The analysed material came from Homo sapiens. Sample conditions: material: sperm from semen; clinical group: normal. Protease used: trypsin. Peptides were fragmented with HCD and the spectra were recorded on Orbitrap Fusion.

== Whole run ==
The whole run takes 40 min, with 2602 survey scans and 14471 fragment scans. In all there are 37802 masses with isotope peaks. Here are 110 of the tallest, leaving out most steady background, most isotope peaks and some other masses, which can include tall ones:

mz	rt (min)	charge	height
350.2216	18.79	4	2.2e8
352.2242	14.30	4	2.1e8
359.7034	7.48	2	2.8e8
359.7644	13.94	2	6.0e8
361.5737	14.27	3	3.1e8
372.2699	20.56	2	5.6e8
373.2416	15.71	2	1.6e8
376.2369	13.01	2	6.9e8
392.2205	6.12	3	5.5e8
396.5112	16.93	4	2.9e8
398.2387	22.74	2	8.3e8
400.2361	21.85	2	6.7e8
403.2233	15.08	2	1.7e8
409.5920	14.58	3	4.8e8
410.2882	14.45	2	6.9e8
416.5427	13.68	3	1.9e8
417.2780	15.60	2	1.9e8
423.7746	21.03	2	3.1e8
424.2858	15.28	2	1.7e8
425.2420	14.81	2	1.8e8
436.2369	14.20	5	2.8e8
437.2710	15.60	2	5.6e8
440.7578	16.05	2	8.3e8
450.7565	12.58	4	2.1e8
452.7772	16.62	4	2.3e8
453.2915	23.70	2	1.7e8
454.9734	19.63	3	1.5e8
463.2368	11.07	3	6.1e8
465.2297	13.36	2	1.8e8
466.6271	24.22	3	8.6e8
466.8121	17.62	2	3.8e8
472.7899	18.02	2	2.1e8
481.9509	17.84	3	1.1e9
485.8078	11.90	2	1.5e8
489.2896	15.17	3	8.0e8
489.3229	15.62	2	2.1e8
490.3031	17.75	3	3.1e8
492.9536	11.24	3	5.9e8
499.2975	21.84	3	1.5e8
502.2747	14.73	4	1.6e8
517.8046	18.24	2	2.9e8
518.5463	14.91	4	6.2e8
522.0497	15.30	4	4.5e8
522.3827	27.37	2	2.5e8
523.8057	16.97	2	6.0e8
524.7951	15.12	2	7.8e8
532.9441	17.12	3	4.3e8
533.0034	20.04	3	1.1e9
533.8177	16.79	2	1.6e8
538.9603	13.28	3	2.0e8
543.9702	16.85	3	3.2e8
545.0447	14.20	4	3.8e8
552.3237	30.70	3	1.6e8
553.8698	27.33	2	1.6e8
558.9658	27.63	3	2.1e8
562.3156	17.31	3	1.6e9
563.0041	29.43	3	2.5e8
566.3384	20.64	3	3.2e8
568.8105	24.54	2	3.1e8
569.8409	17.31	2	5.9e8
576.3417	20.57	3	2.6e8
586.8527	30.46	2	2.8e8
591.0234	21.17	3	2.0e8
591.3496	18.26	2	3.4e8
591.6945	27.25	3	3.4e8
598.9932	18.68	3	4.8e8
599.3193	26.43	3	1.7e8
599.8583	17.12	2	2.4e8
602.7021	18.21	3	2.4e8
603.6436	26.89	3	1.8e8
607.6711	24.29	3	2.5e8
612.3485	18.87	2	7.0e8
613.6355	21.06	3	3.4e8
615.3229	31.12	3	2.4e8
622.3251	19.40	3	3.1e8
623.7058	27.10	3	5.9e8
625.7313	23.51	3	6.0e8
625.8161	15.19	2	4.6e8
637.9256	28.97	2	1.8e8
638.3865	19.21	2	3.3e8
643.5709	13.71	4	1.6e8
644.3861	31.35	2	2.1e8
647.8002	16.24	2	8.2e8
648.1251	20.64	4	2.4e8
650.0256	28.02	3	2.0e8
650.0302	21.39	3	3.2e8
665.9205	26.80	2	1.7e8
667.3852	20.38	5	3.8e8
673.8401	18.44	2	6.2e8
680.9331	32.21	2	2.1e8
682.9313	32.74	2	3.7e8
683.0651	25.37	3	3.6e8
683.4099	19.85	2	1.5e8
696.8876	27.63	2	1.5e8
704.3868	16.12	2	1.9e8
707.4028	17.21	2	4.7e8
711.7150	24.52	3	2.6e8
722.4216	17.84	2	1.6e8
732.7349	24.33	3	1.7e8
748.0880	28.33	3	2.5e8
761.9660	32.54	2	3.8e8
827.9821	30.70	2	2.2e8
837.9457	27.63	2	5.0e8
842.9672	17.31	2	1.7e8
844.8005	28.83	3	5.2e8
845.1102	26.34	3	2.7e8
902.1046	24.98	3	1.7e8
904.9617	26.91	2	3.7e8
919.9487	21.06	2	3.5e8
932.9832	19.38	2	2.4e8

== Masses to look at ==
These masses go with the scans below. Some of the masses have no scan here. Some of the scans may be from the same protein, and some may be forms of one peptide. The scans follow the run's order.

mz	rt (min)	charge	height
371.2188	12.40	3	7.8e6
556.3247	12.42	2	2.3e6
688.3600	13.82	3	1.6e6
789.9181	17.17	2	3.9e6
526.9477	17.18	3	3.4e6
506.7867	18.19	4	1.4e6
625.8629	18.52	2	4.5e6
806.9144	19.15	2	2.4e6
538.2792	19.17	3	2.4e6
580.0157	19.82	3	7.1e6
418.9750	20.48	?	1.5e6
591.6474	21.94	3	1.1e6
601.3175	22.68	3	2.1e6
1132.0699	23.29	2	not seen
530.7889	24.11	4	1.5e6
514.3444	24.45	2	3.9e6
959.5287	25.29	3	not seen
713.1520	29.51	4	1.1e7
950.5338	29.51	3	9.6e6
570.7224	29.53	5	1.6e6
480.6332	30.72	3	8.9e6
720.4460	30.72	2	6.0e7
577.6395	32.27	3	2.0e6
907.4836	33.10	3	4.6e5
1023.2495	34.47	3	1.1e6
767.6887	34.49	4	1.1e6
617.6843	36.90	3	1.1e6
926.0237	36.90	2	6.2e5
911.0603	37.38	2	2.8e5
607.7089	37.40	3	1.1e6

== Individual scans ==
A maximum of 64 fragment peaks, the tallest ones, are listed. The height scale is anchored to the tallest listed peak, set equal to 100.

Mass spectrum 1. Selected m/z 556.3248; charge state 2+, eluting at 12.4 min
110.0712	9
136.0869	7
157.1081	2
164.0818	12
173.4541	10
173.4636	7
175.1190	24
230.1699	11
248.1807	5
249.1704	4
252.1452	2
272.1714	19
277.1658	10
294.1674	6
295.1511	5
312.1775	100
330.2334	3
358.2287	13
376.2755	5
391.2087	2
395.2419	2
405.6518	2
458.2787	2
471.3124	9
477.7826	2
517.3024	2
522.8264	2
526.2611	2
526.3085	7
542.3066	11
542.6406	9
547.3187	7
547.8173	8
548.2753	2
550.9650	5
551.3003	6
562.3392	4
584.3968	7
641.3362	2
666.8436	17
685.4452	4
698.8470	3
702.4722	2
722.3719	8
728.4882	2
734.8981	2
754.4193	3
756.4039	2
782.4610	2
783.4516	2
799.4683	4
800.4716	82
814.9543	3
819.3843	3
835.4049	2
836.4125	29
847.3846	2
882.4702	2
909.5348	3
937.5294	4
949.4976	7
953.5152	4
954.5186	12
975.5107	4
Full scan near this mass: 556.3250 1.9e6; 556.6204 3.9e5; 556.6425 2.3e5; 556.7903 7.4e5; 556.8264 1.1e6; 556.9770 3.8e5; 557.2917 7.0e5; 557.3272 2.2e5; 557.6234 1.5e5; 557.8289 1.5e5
Peptide matches:
1. [+229.1629]-QIITDHR, confident
Fragment assignments:
ion	m/z
imm H	110.0712
y1-H2O	157.1081
y1	175.1190
cleaved tag	230.1699
y2-H2O	294.1674
y2-NH3	295.1511
y2	312.1775
a1	330.2334
b1	358.2287
b2	471.3124
parent-H2O^2	547.3187
parent-H2O^2+i	547.8173
b3	584.3968
y5	641.3362
b4	685.4452
y6	754.4193
b5-H2O	782.4610
b5-NH3	783.4516
b5	800.4716
a6	909.5348
b6	937.5294

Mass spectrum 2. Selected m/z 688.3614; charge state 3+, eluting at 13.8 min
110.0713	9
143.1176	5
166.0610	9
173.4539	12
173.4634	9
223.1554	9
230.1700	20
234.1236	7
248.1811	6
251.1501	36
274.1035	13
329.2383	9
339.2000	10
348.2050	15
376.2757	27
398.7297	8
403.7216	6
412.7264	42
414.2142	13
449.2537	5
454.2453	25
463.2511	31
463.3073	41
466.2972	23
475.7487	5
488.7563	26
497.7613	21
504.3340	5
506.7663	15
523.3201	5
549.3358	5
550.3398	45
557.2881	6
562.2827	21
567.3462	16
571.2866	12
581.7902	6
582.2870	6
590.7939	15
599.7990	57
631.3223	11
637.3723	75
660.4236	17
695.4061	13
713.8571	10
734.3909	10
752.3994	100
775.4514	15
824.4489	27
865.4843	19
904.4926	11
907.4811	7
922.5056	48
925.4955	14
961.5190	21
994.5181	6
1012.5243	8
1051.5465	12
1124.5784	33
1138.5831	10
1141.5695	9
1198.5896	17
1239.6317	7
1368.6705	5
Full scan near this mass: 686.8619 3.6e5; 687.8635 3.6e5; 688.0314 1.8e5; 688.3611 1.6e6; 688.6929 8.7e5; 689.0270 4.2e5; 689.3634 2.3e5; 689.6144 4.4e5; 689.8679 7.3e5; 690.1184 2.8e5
Peptide matches:
1. [+229.1629]-VHTQETSEGLDSSSK[+229.1629], confident
Fragment assignments:
ion	m/z
imm H	110.0713
y2-H2O^2	223.1554
cleaved tag	230.1700
int SEG	274.1035
b1	329.2383
b4-H2O^2	339.2000
b4^2	348.2050
y1	376.2757
b5-H2O^2	403.7216
b5^2	412.7264
b6-H2O^2	454.2453
b6^2	463.2511
y2	463.3073
b2	466.2972
b7-H2O^2	497.7613
b7^2	506.7663
b3-H2O	549.3358
y3	550.3398
b8-H2O^2	562.2827
b3	567.3462
b8^2	571.2866
b9-H2O^2	590.7939
b9^2	599.7990
y4	637.3723
b4	695.4061
b11^2	713.8571
y5-H2O	734.3909
y5	752.3994
b5	824.4489
y6	865.4843
y7-H2O	904.4926
b6-H2O	907.4811
y7	922.5056
b6	925.4955
b7-H2O	994.5181
b7	1012.5243
y8	1051.5465
y9	1138.5831
b8	1141.5695
b9	1198.5896
y10	1239.6317
y11	1368.6705

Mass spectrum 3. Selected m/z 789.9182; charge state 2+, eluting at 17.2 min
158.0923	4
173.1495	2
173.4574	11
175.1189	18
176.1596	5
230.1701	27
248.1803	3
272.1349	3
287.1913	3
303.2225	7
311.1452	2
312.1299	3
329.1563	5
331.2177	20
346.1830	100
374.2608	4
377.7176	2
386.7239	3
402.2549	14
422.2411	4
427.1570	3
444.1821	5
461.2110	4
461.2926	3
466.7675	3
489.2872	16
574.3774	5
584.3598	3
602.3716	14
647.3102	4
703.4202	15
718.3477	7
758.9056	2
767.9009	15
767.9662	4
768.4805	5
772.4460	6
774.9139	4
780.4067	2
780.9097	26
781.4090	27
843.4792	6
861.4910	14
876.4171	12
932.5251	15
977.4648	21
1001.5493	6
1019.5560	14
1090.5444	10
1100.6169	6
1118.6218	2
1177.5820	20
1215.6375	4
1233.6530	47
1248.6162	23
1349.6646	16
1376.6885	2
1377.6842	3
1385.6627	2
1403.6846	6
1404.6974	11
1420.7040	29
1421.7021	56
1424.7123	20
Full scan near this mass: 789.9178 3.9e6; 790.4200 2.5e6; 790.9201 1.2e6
Peptide matches:
1. [+229.1629]-TASLTSAASVDGNR, confident
Fragment assignments:
ion	m/z
y1-NH3	158.0923
y1	175.1189
cleaved tag	230.1701
y2-NH3	272.1349
a1	303.2225
y3-NH3	329.1563
b1	331.2177
y3	346.1830
a2	374.2608
b2	402.2549
y4-NH3	444.1821
y4	461.2110
a3	461.2926
b3	489.2872
a4	574.3774
b4-H2O	584.3598
b4	602.3716
y6	647.3102
b5	703.4202
y7	718.3477
b6-H2O	772.4460
parent-H2O^2	780.9097
parent-NH3^2	781.4090
b7-H2O	843.4792
b7	861.4910
y9	876.4171
b8	932.5251
y10	977.4648
b9-H2O	1001.5493
b9	1019.5560
y11	1090.5444
b10-H2O	1100.6169
b10	1118.6218
y12	1177.5820
b11-H2O	1215.6375
b11	1233.6530
y13	1248.6162

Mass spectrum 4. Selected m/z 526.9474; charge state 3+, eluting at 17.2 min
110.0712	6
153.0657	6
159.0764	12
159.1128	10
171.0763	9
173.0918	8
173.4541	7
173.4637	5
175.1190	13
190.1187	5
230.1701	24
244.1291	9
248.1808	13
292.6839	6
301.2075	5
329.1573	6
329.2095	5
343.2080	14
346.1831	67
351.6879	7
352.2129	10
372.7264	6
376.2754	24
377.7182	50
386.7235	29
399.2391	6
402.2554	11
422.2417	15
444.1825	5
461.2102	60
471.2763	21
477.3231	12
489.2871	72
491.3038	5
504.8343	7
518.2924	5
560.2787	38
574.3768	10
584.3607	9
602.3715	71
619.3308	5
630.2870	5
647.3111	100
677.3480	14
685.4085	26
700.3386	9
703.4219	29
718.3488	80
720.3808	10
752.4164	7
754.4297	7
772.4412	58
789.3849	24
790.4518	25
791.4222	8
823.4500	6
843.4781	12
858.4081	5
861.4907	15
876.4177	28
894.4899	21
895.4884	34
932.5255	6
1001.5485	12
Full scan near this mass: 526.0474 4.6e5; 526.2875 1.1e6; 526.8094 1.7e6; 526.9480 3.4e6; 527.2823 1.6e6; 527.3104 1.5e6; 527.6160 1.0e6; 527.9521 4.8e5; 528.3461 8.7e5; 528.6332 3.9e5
The same neutral mass as scan 3, at another charge and at about the same time. Recurring here: that scan's b7, b8, y1, y3, y4, y6, y7 and y9.
Peptide matches:
1. [+229.1629]-TASLTSAASVDGNR, confident
Fragment assignments:
ion	m/z
int AS	159.0764
y1	175.1190
cleaved tag	230.1701
y3-NH3	329.1573
y3	346.1831
b2	402.2554
y4-NH3	444.1825
y4	461.2102
b3-H2O	471.2763
b3	489.2871
y5	560.2787
a4	574.3768
b4-H2O	584.3607
b4	602.3715
y6-NH3	630.2870
y6	647.3111
b5-H2O	685.4085
y7-H2O	700.3386
b5	703.4219
y7	718.3488
b6-H2O	772.4412
y8	789.3849
b6	790.4518
b7-H2O	843.4781
y9-H2O	858.4081
b7	861.4907
y9	876.4177
b8	932.5255
b9-H2O	1001.5485

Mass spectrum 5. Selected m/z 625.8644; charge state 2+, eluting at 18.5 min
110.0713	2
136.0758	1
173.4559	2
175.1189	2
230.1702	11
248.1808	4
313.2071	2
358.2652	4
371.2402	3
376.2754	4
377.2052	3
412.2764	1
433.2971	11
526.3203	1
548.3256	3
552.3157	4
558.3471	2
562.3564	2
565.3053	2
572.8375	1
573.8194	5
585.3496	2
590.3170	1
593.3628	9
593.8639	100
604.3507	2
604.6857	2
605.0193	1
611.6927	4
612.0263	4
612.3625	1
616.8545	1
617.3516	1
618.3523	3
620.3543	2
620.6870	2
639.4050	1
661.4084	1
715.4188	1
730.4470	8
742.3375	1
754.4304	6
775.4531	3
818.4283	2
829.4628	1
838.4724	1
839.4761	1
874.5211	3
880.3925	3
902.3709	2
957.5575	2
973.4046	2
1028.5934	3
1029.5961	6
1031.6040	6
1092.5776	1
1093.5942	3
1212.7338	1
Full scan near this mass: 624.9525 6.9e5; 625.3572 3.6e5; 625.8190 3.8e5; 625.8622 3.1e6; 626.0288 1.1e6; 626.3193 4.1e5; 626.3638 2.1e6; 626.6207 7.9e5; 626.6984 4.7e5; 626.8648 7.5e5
Peptide matches:
1. [+229.1629]-M[+15.9949]VNIDGK[+229.1629], probable
Fragment assignments:
ion	m/z
cleaved tag	230.1702
y1-H2O	358.2652
y1	376.2754
b1	377.2052
b2-CH4SO	412.2764
y2	433.2971
b3-CH4SO	526.3203
y3	548.3256
b3	590.3170
parent-CH4SO^2	593.8639
parent-H2O^2	616.8545
parent-NH3^2	617.3516
b4-CH4SO	639.4050
y4	661.4084
b5-CH4SO	754.4304
y5	775.4531
b5	818.4283
y6	874.5211

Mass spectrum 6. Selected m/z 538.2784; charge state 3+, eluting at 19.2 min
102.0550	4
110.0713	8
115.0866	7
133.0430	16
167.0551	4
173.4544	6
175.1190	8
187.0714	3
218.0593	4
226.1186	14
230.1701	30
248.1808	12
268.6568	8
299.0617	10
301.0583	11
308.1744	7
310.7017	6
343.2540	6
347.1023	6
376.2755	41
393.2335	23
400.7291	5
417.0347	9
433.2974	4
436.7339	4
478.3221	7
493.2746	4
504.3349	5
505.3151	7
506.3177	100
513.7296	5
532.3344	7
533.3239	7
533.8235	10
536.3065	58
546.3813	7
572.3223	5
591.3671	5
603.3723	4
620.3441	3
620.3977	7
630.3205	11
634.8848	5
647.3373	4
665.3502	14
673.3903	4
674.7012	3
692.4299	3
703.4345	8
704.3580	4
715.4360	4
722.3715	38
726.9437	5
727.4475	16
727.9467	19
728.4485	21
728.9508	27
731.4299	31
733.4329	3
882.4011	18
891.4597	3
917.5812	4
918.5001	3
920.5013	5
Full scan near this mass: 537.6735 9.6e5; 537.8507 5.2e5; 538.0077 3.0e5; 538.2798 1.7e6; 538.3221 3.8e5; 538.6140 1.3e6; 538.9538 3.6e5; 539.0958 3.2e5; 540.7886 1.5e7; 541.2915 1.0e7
Peptide matches:
1. [+229.1629]-YIPQC[+57.0215]GEC[+57.0215]K[+229.1629], confident
Fragment assignments:
ion	m/z
imm E	102.0550
imm C(cam)	133.0430
int GE	187.0714
int C[+57.0215]G	218.0593
int PQ	226.1186
cleaved tag	230.1701
y2^2	268.6568
int C[+57.0215]GE	347.1023
y1	376.2755
b1	393.2335
a2	478.3221
b2	506.3177
y2	536.3065
b3	603.3723
y3-H2O	647.3373
y3	665.3502
a4	703.4345
y4-H2O	704.3580
y4	722.3715
b4	731.4299
y5	882.4011
b5	891.4597

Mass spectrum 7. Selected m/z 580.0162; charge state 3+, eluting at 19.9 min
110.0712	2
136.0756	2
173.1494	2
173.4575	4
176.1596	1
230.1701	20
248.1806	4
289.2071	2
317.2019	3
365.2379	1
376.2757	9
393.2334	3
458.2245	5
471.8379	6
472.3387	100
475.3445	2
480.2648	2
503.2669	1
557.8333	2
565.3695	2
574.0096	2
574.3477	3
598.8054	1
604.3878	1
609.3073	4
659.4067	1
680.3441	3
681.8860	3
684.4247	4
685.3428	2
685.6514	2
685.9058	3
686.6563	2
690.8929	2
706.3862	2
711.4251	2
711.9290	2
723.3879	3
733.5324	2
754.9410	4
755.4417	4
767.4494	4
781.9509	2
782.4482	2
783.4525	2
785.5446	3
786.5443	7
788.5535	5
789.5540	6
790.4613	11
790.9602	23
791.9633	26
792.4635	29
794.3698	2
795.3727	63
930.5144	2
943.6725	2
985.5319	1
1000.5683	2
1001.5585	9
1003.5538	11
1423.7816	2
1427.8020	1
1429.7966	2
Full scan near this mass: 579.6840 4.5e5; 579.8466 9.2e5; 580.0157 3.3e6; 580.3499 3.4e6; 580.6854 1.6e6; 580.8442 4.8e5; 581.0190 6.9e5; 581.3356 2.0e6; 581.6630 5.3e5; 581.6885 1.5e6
Peptide matches:
1. [+229.1629]-SYEADPLK[+229.1629]K[+229.1629], confident
Fragment assignments:
ion	m/z
imm Y	136.0756
cleaved tag	230.1701
a1	289.2071
b1	317.2019
y1	376.2757
y4^2	472.3387
b2	480.2648
y6^2	565.3695
parent-H2O^3	574.0096
parent-H2O^3+i	574.3477
b3	609.3073
b4	680.3441
b8^2	681.8860
y8^2	711.4251
y8^2+i	711.9290
y2	733.5324
b5	795.3727
y4	943.6725

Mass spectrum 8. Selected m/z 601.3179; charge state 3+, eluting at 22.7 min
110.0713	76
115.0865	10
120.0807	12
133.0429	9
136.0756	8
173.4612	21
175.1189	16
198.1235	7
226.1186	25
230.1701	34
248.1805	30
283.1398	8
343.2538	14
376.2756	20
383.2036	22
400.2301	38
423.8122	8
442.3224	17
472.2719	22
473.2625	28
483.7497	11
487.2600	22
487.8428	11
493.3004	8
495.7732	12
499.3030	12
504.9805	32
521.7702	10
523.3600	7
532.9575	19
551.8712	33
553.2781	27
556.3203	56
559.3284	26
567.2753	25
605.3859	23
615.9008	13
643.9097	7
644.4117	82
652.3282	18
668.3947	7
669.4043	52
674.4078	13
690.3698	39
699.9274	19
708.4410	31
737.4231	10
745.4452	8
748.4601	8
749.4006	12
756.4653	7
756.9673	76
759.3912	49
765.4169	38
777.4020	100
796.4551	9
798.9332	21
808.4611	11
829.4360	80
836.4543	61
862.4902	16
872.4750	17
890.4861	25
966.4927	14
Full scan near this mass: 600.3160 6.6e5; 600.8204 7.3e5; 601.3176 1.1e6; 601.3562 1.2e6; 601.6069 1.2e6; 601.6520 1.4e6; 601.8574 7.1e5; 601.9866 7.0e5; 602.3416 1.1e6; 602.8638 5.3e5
Peptide matches:
1. [+229.1629]-LVYC[+57.0215]AHC[+57.0215]LGVPGAR, confident
Fragment assignments:
ion	m/z
imm H	110.0713
imm C(cam)	133.0429
imm Y	136.0756
y1	175.1189
int PGA	226.1186
cleaved tag	230.1701
b1	343.2538
y4-NH3	383.2036
y4	400.2301
b2	442.3224
y9^2	483.7497
b6^2	487.2600
y5	499.3030
y6	556.3203
b7^2	567.2753
b3	605.3859
b9^2	652.3282
y7	669.4043
a4	737.4231
b4	765.4169
a5	808.4611
y8	829.4360
b5	836.4543
y9	966.4927

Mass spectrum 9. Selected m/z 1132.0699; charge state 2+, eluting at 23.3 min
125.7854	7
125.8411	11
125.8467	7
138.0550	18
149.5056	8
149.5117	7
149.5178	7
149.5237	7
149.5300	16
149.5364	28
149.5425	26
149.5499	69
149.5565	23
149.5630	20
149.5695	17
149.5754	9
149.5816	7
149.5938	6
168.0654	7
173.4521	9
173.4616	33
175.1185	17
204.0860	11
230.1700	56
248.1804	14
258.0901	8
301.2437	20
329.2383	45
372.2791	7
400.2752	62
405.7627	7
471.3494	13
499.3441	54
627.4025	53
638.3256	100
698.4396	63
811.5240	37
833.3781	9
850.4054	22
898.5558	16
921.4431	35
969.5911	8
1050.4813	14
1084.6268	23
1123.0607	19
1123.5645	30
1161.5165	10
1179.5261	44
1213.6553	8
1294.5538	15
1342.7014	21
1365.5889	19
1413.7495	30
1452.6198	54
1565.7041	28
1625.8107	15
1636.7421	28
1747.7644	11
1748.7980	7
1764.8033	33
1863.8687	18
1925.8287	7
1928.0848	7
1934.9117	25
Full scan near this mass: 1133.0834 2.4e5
Peptide matches:
1. [+229.1629]-VAVQAISADEEAPDYGSGVR, confident
Fragment assignments:
ion	m/z
y1	175.1185
cleaved tag	230.1700
a1	301.2437
b1	329.2383
a2	372.2791
b2	400.2752
a3	471.3494
b3	499.3441
b4	627.4025
y6	638.3256
b5	698.4396
b6	811.5240
y8-NH3	833.3781
y8	850.4054
b7	898.5558
y9	921.4431
b8	969.5911
y10	1050.4813
b9	1084.6268
parent-H2O^2	1123.0607
parent-NH3^2	1123.5645
y11-H2O	1161.5165
y11	1179.5261
b10	1213.6553
y12	1294.5538
b11	1342.7014
y13	1365.5889
b12	1413.7495
y14	1452.6198
y15	1565.7041
b14	1625.8107
y16	1636.7421
y17-NH3	1747.7644
y17	1764.8033
y18	1863.8687
y19	1934.9117

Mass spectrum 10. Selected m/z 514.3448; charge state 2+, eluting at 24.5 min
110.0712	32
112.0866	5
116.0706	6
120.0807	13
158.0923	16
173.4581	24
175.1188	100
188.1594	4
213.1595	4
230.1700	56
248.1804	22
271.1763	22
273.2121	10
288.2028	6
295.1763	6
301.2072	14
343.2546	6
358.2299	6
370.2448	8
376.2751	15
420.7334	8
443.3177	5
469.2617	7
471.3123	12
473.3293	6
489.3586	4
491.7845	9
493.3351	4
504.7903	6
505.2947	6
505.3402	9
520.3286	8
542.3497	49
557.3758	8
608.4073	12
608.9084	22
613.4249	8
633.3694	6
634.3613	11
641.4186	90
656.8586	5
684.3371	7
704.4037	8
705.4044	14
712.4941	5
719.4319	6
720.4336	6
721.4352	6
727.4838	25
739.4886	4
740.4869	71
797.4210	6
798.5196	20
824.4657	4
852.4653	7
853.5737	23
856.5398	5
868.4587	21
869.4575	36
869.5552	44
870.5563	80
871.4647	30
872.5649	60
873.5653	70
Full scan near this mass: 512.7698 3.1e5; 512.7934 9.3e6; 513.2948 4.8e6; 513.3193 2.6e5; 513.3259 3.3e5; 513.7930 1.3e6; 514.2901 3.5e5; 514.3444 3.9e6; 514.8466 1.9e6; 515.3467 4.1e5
Peptide matches:
1. [+229.1629]-AGLAVVLR, confident
Fragment assignments:
ion	m/z
imm R-NH3	112.0866
y1-NH3	158.0923
y1	175.1188
cleaved tag	230.1700
y2-NH3	271.1763
a1	273.2121
y2	288.2028
b1	301.2072
b2	358.2299
y3-NH3	370.2448
a3	443.3177
b3	471.3123
parent-H2O^2	505.3402
b4	542.3497
y5	557.3758
a5	613.4249
b5	641.4186
a6	712.4941
y7	727.4838
b6	740.4869
b7	853.5737

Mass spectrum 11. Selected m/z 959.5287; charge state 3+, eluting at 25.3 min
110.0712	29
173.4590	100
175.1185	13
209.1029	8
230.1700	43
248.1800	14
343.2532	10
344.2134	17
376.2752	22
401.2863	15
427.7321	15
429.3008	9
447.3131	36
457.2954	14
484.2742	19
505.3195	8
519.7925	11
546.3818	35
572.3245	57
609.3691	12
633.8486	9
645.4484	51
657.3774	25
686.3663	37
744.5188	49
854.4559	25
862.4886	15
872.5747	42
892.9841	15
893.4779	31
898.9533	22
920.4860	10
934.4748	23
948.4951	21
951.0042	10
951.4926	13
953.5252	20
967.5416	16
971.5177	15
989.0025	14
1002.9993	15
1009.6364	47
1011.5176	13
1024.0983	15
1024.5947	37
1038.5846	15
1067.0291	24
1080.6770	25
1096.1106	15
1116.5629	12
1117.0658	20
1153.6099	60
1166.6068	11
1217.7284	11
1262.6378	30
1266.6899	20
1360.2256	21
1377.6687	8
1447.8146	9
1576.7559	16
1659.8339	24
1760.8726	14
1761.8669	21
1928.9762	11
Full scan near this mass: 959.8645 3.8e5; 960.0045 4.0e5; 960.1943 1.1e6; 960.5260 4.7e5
Peptide matches:
1. [+229.1629]-NIDNPALADIYTEHAHQVVVAK[+229.1629], confident
Fragment assignments:
ion	m/z
imm H	110.0712
int HA	209.1029
cleaved tag	230.1700
b1	344.2134
y1	376.2752
a2	429.3008
y2	447.3131
b2	457.2954
y7^2	505.3195
y3	546.3818
b3	572.3245
y9^2	609.3691
y4	645.4484
b4	686.3663
y5	744.5188
b6	854.4559
y13^2	862.4886
y6	872.5747
b14^2	898.9533
b15^2	934.4748
parent-H2O^3	953.5252
b7	967.5416
b16^2	1002.9993
y7	1009.6364
b8	1038.5846
b17^2	1067.0291
y8	1080.6770
y18^2	1096.1106
b18^2	1116.5629
b18^2+i	1117.0658
b9	1153.6099
y9	1217.7284
b10	1266.6899
y11	1447.8146
b13	1659.8339

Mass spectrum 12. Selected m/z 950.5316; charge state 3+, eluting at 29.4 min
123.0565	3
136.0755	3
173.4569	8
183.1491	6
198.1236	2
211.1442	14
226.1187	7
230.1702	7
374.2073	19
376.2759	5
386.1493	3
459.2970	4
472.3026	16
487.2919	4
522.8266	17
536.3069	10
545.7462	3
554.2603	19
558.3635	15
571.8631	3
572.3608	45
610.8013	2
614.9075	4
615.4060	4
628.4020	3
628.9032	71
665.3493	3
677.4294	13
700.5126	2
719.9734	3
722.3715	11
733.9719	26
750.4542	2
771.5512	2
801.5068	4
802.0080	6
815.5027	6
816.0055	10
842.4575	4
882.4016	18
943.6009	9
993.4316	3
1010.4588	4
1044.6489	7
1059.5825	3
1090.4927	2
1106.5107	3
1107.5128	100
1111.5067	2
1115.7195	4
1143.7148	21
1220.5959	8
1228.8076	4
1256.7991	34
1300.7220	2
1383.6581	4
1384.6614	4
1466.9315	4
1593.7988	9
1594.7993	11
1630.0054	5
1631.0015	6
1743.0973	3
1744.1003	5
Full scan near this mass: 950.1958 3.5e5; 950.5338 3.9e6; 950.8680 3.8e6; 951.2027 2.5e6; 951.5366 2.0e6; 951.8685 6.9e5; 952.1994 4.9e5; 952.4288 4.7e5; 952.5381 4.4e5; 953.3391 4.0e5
Compared with scan 6, this peptide measures about 1236.76 Da heavier. The peaks in common include scan 6's y1, y2, y3, y4 and y5. Moved by the same mass: scan 6's b1 to 1630.0054 (b11 here), b2 to 1743.0973 (b12 here).
Peptide matches:
1. [+229.1629]-LK[+229.1629]AGDTVIPLYIPQC[+57.0215]GEC[+57.0215]K[+229.1629], confident
Fragment assignments:
ion	m/z
imm Y	136.0755
int IP-CO	183.1491
int PQ-CO	198.1236
int IP	211.1442
int PQ	226.1187
cleaved tag	230.1702
int PLY	374.2073
y1	376.2759
int PQC[+57.0215]	386.1493
b5^2	472.3026
int IPLY	487.2919
b6^2	522.8266
y2	536.3069
y7-NH3^2	545.7462
y7^2	554.2603
b7^2	572.3608
y8^2	610.8013
b8^2	628.9032
y3	665.3493
b9^2	677.4294
b2	700.5126
y4	722.3715
b10^2	733.9719
b3	771.5512
b11^2	815.5027
b11^2+i	816.0055
y5	882.4016
b5	943.6009
y6-NH3	993.4316
y6	1010.4588
b6	1044.6489
y7-NH3	1090.4927
y7	1107.5128
a7	1115.7195
b7	1143.7148
y8	1220.5959
a8	1228.8076
b8	1256.7991
y9	1383.6581
y9+i	1384.6614
b10	1466.9315
y11	1593.7988
y11+i	1594.7993
b11	1630.0054
b11+i	1631.0015
b12	1743.0973
b12+i	1744.1003

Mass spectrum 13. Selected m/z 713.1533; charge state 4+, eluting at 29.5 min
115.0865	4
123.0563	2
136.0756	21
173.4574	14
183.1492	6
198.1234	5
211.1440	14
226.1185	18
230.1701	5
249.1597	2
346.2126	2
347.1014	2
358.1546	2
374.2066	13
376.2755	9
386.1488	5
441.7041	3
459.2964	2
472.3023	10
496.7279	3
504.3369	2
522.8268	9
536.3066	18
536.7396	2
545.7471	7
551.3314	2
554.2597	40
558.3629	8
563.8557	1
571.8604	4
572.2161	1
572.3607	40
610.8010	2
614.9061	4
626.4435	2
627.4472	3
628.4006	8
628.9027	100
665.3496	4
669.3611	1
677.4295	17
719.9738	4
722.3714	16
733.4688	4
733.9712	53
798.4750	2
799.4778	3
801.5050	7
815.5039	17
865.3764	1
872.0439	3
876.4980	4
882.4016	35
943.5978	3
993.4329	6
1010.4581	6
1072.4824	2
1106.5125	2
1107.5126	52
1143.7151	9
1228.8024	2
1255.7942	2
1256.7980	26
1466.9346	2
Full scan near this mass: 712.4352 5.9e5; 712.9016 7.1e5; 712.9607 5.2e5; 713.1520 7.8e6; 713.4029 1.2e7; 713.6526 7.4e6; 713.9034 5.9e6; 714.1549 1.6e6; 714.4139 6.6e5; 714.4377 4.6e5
The same neutral mass as scan 12, at another charge and at about the same time. Shared peaks include that scan's y2, y3, y4, y5, y6, y7, y7^2 and y8^2.
Peptide matches:
1. [+229.1629]-LK[+229.1629]AGDTVIPLYIPQC[+57.0215]GEC[+57.0215]K[+229.1629], confident
Fragment assignments:
ion	m/z
imm Y	136.0756
int IP-CO	183.1492
int PQ-CO	198.1234
int IP	211.1440
int PQ	226.1185
cleaved tag	230.1701
int C[+57.0215]GE	347.1014
int PLY	374.2066
y1	376.2755
int PQC[+57.0215]	386.1488
y5^2	441.7041
b5^2	472.3023
y6-H2O^2	496.7279
b6^2	522.8268
y2	536.3066
y7-NH3^2	545.7471
y7^2	554.2597
int PQC[+57.0215]GE	572.2161
b7^2	572.3607
y8^2	610.8010
b8^2	628.9027
y3	665.3496
b9^2	677.4295
y4	722.3714
b10^2	733.9712
b11^2	815.5039
y5-NH3	865.3764
b12^2	872.0439
y5	882.4016
b5	943.5978
y6-NH3	993.4329
y6	1010.4581
y7	1107.5126
b7	1143.7151
a8	1228.8024
b8	1256.7980
b10	1466.9346

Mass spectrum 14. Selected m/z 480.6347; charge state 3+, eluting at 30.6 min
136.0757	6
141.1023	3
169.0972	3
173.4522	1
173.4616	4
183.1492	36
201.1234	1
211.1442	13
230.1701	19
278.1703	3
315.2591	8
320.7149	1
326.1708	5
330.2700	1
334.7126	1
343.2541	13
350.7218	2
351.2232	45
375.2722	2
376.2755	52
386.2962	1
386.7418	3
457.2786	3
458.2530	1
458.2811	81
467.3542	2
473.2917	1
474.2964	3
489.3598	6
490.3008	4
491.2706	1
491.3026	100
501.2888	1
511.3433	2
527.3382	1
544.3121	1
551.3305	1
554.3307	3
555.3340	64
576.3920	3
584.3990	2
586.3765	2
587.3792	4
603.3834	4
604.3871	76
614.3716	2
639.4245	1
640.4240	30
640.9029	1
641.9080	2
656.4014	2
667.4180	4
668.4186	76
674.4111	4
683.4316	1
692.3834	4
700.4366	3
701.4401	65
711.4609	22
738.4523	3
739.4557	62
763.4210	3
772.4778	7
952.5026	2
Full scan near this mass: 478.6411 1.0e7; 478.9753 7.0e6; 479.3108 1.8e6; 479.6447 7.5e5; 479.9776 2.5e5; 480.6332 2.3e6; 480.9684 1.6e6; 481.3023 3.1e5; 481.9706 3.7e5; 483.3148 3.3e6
Peptide matches:
1. [+229.1629]-IDPLAPLDK[+229.1629], confident
Fragment assignments:
ion	m/z
int AP-CO	141.1023
int AP	169.0972
int PL-CO	183.1492
int PL	211.1442
cleaved tag	230.1701
a1	315.2591
int DPL	326.1708
b1	343.2541
y4^2	351.2232
y1	376.2755
y5^2	386.7418
b2	458.2811
y2-H2O	473.2917
y2	491.3026
a3	527.3382
b3	555.3340
y3-H2O	586.3765
y3	604.3871
a4	640.4240
b4	668.4186
y4-H2O	683.4316
y4	701.4401
a5	711.4609
b5	739.4557
y5	772.4778

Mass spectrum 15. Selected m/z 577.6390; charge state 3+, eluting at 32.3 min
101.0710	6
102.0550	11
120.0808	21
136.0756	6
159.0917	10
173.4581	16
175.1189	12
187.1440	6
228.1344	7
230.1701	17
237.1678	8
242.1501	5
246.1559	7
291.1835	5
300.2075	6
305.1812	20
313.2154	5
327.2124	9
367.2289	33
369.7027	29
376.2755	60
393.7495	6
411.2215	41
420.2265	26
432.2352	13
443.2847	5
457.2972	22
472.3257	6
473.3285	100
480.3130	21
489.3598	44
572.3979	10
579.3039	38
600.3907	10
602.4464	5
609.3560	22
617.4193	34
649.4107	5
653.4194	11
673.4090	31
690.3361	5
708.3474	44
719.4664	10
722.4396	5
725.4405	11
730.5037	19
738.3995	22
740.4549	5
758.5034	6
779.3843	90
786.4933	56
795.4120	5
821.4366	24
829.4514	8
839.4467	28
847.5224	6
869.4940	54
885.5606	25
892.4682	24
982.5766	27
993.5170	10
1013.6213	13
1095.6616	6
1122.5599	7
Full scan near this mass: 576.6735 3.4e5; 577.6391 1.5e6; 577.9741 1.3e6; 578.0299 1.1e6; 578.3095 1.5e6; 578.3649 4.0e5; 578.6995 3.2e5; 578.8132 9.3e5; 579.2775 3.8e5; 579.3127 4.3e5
Peptide matches:
1. [+229.1629]-HLEETLAEFWAR, confident
Fragment assignments:
ion	m/z
imm E	102.0550
imm F	120.0808
imm W	159.0917
y1	175.1189
cleaved tag	230.1701
y2	246.1559
b3^2	305.1812
b1	367.2289
b4^2	369.7027
b5-H2O^2	411.2215
b5^2	420.2265
y3	432.2352
b2	480.3130
y4	579.3039
b3	609.3560
y5-H2O	690.3361
y5	708.3474
b4	738.3995
y6	779.3843
b5-H2O	821.4366
b5	839.4467
y7	892.4682
y8	993.5170
y9	1122.5599

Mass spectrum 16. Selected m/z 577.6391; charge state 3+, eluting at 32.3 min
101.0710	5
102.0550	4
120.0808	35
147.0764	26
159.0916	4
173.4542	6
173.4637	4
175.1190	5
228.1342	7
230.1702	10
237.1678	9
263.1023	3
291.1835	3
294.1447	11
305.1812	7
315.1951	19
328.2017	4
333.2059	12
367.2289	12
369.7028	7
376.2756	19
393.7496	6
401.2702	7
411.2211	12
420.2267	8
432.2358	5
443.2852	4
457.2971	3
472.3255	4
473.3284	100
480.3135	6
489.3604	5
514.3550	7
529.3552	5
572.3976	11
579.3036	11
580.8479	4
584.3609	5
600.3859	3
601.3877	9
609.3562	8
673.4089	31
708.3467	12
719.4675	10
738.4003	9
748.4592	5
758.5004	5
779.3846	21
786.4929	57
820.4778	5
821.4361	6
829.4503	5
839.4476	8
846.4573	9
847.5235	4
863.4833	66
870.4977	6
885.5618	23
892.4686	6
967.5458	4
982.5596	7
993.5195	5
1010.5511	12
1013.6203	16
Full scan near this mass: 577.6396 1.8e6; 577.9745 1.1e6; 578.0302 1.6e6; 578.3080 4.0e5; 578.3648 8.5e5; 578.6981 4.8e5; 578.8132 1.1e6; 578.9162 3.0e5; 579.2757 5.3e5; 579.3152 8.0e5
Same precursor as scan 15 and at about the same time. The peaks in common include scan 15's b5^2, y1, y3, y4, y5, y6, y7 and y8.
Peptide matches:
1. [+229.1629]-HLEETLAEFWAR, confident
Fragment assignments:
ion	m/z
imm E	102.0550
imm F	120.0808
imm W	159.0916
y1	175.1190
cleaved tag	230.1702
b3^2	305.1812
b1	367.2289
b4^2	369.7028
b5-H2O^2	411.2211
b5^2	420.2267
y3	432.2358
b2	480.3135
y4	579.3036
b3	609.3562
y5	708.3467
b4	738.4003
y6	779.3846
b5-H2O	821.4361
b5	839.4476
y7	892.4686
y8	993.5195

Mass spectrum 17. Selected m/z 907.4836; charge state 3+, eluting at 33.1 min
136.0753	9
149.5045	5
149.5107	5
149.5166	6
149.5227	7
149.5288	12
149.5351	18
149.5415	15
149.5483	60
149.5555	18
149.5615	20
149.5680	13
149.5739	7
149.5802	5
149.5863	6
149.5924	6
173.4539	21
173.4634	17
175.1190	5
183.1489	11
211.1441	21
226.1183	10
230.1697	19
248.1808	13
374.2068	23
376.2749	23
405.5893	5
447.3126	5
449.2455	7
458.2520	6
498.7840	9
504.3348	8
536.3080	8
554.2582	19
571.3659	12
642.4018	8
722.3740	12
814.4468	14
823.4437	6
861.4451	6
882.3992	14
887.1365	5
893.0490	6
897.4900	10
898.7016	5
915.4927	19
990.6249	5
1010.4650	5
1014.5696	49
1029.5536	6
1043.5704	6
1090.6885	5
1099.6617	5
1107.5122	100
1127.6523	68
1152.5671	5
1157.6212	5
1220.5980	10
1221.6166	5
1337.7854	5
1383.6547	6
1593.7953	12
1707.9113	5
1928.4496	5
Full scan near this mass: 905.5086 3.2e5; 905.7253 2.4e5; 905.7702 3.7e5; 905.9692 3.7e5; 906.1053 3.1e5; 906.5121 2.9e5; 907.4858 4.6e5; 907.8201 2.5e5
Against scan 12, this peptide measures about 129.14 Da lighter. Shared peaks include that scan's y4, y5, y6, y7, y7^2, y8, y9 and y11. Moved by the same mass, divided by the ion's charge: that scan's b2 to 571.3659, b3 to 642.4018, b5 to 814.4468, b6 to 915.4927, b6^2 to 458.2520.
Peptide matches:
1. [+229.1629]-LK[+100.0160]AGDTVIPLYIPQC[+57.0215]GEC[+57.0215]K[+229.1629], probable
Fragment assignments:
ion	m/z
imm Y	136.0753
int IP-CO	183.1489
int IP	211.1441
int PQ	226.1183
cleaved tag	230.1697
int PLY	374.2068
y1	376.2749
b6-H2O^2	449.2455
b6^2	458.2520
b7-H2O^2	498.7840
y2	536.3080
y7^2	554.2582
b2	571.3659
b3	642.4018
y4	722.3740
b5	814.4468
y5	882.3992
b6-H2O	897.4900
b6	915.4927
y6	1010.4650
b7	1014.5696
a8	1099.6617
y7	1107.5122
b8	1127.6523
y8	1220.5980
b10	1337.7854
y9	1383.6547
y11	1593.7953

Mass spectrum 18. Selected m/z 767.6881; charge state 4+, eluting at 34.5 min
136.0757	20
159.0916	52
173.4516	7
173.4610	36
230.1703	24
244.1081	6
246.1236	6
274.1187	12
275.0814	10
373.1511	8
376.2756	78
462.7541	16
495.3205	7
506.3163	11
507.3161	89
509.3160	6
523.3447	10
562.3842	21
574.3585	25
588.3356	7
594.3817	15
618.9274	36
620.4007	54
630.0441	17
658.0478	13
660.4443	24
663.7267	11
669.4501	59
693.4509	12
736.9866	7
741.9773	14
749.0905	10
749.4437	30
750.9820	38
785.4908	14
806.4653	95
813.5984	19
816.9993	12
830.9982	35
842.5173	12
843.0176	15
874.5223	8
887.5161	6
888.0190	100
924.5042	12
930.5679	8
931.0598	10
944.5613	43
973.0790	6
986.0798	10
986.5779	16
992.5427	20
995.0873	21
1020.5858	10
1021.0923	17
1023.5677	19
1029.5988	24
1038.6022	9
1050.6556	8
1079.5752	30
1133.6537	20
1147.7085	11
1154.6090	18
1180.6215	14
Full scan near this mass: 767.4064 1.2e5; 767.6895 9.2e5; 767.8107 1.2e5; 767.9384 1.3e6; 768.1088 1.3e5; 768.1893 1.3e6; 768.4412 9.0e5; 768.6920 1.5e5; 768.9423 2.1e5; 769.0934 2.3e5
Peptide matches:
1. [+229.1629]-LLK[+229.1629]PGGVLTYC[+57.0215]NLTSWGELMK[+229.1629], confident
Fragment assignments:
ion	m/z
imm Y	136.0757
imm W	159.0916
cleaved tag	230.1703
int WG	244.1081
int SW-CO	246.1236
int SW	274.1187
int C[+57.0215]N	275.0814
int WGE	373.1511
y1	376.2756
y2	507.3161
b7^2	562.3842
b8^2	618.9274
y3	620.4007
b9-H2O^2	660.4443
b9^2	669.4501
b10-H2O^2	741.9773
y4	749.4437
b10^2	750.9820
y5	806.4653
b3	813.5984
b11^2	830.9982
b12^2	888.0190
b13^2	944.5613
b14-H2O^2	986.0798
b14-NH3^2	986.5779
y6	992.5427
b14^2	995.0873
b15-H2O^2	1029.5988
b15^2	1038.6022
y7	1079.5752
y8	1180.6215

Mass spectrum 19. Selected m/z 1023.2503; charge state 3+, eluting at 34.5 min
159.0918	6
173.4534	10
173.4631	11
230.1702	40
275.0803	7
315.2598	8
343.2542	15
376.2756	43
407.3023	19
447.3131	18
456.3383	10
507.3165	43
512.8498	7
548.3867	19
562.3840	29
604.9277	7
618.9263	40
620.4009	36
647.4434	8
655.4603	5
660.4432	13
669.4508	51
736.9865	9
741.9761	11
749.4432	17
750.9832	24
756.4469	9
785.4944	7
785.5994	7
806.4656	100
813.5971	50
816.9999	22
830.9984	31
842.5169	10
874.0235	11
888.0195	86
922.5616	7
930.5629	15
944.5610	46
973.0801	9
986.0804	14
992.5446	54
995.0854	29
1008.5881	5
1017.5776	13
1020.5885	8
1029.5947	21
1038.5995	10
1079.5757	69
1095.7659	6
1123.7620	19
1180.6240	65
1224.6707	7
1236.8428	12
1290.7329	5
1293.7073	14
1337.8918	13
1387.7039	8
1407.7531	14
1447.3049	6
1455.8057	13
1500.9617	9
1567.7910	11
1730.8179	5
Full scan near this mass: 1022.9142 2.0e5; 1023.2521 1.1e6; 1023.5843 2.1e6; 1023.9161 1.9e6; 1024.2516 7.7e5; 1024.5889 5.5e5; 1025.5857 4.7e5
The same neutral mass as scan 18, at another charge and at about the same time. Recurring here: that scan's y1, y2, y3, y4, y5, y6, y7 and y8.
Peptide matches:
1. [+229.1629]-LLK[+229.1629]PGGVLTYC[+57.0215]NLTSWGELMK[+229.1629], confident
Fragment assignments:
ion	m/z
imm W	159.0918
cleaved tag	230.1702
int C[+57.0215]N	275.0803
a1	315.2598
b1	343.2542
y1	376.2756
b3^2	407.3023
b4-NH3^2	447.3131
b2	456.3383
y2	507.3165
b6^2	512.8498
b7^2	562.3840
b8^2	618.9263
y3	620.4009
b9-H2O^2	660.4432
b9^2	669.4508
b10-H2O^2	741.9761
y4	749.4432
b10^2	750.9832
a3	785.5994
y5	806.4656
b3	813.5971
b11^2	830.9984
b12^2	888.0195
b13^2	944.5610
b14-H2O^2	986.0804
y6	992.5446
b14^2	995.0854
parent-NH3^3	1017.5776
b15-H2O^2	1029.5947
b15^2	1038.5995
y7	1079.5757
a7	1095.7659
b7	1123.7620
y8	1180.6240
b18^2	1224.6707
b8	1236.8428
y9	1293.7073
b9	1337.8918
y10	1407.7531
b10	1500.9617
y11	1567.7910

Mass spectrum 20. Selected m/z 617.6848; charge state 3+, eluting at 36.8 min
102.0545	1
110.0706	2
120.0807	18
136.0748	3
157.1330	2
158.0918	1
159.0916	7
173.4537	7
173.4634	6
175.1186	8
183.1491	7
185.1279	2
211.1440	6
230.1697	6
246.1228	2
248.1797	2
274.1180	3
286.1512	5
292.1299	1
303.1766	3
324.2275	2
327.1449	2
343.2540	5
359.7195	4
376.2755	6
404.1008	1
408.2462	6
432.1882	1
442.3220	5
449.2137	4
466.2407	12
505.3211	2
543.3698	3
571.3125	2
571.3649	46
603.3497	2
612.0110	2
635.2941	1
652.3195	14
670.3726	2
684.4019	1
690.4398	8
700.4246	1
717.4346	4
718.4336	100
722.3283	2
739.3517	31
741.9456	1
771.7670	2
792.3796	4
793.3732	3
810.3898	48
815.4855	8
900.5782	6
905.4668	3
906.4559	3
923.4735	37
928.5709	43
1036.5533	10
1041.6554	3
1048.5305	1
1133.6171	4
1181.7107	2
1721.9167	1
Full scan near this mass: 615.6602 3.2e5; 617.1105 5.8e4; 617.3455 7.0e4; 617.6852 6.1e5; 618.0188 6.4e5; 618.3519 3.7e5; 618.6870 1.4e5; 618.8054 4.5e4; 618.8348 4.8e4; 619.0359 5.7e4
Peptide matches:
1. [+229.1629]-LVEFPLLASWYQR, confident
Fragment assignments:
ion	m/z
imm E	102.0545
imm F	120.0807
imm Y	136.0748
int LA-CO	157.1330
y1-NH3	158.0918
imm W	159.0916
y1	175.1186
int PL-CO	183.1491
int LA	185.1279
int PL	211.1440
cleaved tag	230.1697
int SW-CO	246.1228
int SW	274.1180
y2-NH3	286.1512
int YQ	292.1299
y2	303.1766
int PLL	324.2275
b1	343.2540
b2	442.3220
y3-NH3	449.2137
y3	466.2407
a3	543.3698
b3	571.3649
parent-NH3^3	612.0110
y4-NH3	635.2941
y4	652.3195
a4	690.4398
b4-H2O	700.4246
b4	718.4336
y5-NH3	722.3283
y5	739.3517
y6-H2O	792.3796
y6	810.3898
b5	815.4855
a6	900.5782
y7-H2O	905.4668
y7	923.4735
b6	928.5709
y8	1036.5533
b7	1041.6554
y9	1133.6171
b9-H2O	1181.7107

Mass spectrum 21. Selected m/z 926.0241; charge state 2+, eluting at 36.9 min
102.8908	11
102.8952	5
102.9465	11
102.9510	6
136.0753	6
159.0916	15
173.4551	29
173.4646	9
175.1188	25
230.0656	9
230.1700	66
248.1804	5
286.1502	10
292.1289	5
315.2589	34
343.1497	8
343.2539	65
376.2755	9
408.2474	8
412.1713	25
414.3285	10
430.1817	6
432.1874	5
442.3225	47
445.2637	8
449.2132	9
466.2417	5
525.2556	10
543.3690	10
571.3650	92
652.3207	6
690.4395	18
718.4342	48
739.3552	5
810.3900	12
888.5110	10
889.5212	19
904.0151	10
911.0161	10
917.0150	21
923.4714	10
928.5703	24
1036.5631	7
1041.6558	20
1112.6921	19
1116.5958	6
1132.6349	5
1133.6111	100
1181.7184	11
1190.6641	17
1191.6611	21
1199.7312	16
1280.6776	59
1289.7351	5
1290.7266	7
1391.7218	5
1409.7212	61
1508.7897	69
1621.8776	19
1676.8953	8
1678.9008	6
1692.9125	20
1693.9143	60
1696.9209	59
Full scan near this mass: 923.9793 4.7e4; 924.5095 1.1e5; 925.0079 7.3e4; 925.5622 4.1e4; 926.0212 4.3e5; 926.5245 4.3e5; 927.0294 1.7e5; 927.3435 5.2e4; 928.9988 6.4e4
Same neutral mass as scan 20, in a different charge state and at about the same time. Shared peaks include that scan's y1, y3, y4, y5, y6, y7, y8 and y9.
Peptide matches:
1. [+229.1629]-LVEFPLLASWYQR, confident
Fragment assignments:
ion	m/z
imm Y	136.0753
imm W	159.0916
y1	175.1188
cleaved tag	230.1700
y2-NH3	286.1502
int YQ	292.1289
a1	315.2589
b1	343.2539
a2	414.3285
b2	442.3225
y3-NH3	449.2132
y3	466.2417
a3	543.3690
b3	571.3650
y4	652.3207
a4	690.4395
b4	718.4342
y5	739.3552
y6	810.3900
parent-H2O^2	917.0150
y7	923.4714
b6	928.5703
y8	1036.5631
b7	1041.6558
b8	1112.6921
y9	1133.6111
b9-H2O	1181.7184
b9	1199.7312
y10	1280.6776
y11-H2O	1391.7218
y11	1409.7212
y12	1508.7897

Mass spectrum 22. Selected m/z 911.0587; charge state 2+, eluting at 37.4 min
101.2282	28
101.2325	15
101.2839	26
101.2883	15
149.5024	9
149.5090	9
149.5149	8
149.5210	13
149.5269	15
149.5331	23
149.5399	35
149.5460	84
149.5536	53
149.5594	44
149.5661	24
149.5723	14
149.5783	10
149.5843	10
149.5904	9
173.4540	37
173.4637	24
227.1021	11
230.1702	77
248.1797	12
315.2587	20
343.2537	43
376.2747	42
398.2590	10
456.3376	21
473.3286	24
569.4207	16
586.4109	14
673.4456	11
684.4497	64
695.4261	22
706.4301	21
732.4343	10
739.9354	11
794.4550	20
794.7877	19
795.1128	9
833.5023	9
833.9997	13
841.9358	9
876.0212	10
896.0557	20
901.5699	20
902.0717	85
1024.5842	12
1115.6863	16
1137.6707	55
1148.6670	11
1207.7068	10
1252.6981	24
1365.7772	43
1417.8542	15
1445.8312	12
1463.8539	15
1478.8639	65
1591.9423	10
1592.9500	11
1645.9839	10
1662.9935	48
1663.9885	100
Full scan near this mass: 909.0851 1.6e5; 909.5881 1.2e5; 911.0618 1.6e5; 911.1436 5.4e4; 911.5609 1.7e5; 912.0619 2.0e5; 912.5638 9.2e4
Peptide matches:
1. [+229.1629]-IILDLISESPIK[+229.1629] + a sodium ion in place of a proton (+21.982 Da) (site open), probable
Fragment assignments:
ion	m/z
cleaved tag	230.1702
a1	315.2587
b1	343.2537
y1	376.2747
b2	456.3376
b3	569.4207
y3	586.4109
y4	673.4456
b4	684.4497
y11^2	739.9354
y7	1024.5842
y8	1137.6707
b8	1148.6670
y9	1252.6981
y10	1365.7772
a11	1417.8542
b11	1445.8312
y11	1478.8639

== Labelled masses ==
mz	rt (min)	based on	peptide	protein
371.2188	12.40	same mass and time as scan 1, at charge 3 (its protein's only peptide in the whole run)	[+229.1629]-QIITDHR	EIF2B2 (rests on one peptide)
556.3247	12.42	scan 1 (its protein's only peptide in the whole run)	[+229.1629]-QIITDHR	EIF2B2 (rests on one peptide)
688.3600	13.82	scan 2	[+229.1629]-VHTQETSEGLDSSSK[+229.1629]	GSTCD
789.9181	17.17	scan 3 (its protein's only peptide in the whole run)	[+229.1629]-TASLTSAASVDGNR	NDRG2 (rests on one peptide)
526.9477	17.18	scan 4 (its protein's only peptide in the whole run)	[+229.1629]-TASLTSAASVDGNR	NDRG2 (rests on one peptide)
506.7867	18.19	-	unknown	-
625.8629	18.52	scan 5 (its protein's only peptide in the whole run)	[+229.1629]-M[+15.9949]VNIDGK[+229.1629]	RAB2B (rests on one peptide)
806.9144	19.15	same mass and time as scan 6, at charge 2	[+229.1629]-YIPQC[+57.0215]GEC[+57.0215]K[+229.1629]	ADH5
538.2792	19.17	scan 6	[+229.1629]-YIPQC[+57.0215]GEC[+57.0215]K[+229.1629]	ADH5
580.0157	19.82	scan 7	[+229.1629]-SYEADPLK[+229.1629]K[+229.1629]	GSTCD
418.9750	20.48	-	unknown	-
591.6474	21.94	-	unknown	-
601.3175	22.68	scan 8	[+229.1629]-LVYC[+57.0215]AHC[+57.0215]LGVPGAR	GPC1
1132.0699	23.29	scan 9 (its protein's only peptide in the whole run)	[+229.1629]-VAVQAISADEEAPDYGSGVR	KIF1A (rests on one peptide)
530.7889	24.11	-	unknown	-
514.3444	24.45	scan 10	[+229.1629]-AGLAVVLR	GSTCD
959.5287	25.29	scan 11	[+229.1629]-NIDNPALADIYTEHAHQVVVAK[+229.1629]	WDR1
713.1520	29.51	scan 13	[+229.1629]-LK[+229.1629]AGDTVIPLYIPQC[+57.0215]GEC[+57.0215]K[+229.1629]	ADH5
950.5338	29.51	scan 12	[+229.1629]-LK[+229.1629]AGDTVIPLYIPQC[+57.0215]GEC[+57.0215]K[+229.1629]	ADH5
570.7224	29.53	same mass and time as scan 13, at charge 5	[+229.1629]-LK[+229.1629]AGDTVIPLYIPQC[+57.0215]GEC[+57.0215]K[+229.1629]	ADH5
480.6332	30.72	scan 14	[+229.1629]-IDPLAPLDK[+229.1629]	ADH5
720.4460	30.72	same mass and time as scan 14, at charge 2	[+229.1629]-IDPLAPLDK[+229.1629]	ADH5
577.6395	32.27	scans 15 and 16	[+229.1629]-HLEETLAEFWAR	GPC1
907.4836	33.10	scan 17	[+229.1629]-LK[+100.0160]AGDTVIPLYIPQC[+57.0215]GEC[+57.0215]K[+229.1629]	ADH5
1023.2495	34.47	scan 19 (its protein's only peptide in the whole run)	[+229.1629]-LLK[+229.1629]PGGVLTYC[+57.0215]NLTSWGELMK[+229.1629]	GAMT (rests on one peptide)
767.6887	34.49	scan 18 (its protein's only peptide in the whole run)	[+229.1629]-LLK[+229.1629]PGGVLTYC[+57.0215]NLTSWGELMK[+229.1629]	GAMT (rests on one peptide)
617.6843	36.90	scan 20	[+229.1629]-LVEFPLLASWYQR	GSTCD
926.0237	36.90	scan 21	[+229.1629]-LVEFPLLASWYQR	GSTCD
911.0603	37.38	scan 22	[+229.1629]-IILDLISESPIK[+229.1629], carrying a sodium ion in place of a proton (+21.982 Da) at an undetermined site	HNRNPK
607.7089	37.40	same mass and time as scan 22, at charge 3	[+229.1629]-IILDLISESPIK[+229.1629] with a sodium ion in place of a proton (+21.982 Da) (unlocalised)	HNRNPK

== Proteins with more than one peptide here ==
- Scans 2, 7, 10, 20 and 21: 4 peptides of Glutathione S-transferase C-terminal domain-containing protein (GSTCD, Q8NEC7). These scans cover residues 103-110, 116-124, 221-235 and 309-321 of its 633 residues.
- Scans 6, 12, 13, 14 and 17: 3 peptides of Alcohol dehydrogenase class-3 (ADH5, P11766). These scans cover residues 83-101 and 160-168 of its 374 residues.
- Scans 8, 15 and 16: 2 peptides of Glypican-1 (GPC1, P35052). These scans cover residues 158-169 and 253-266 of its 558 residues.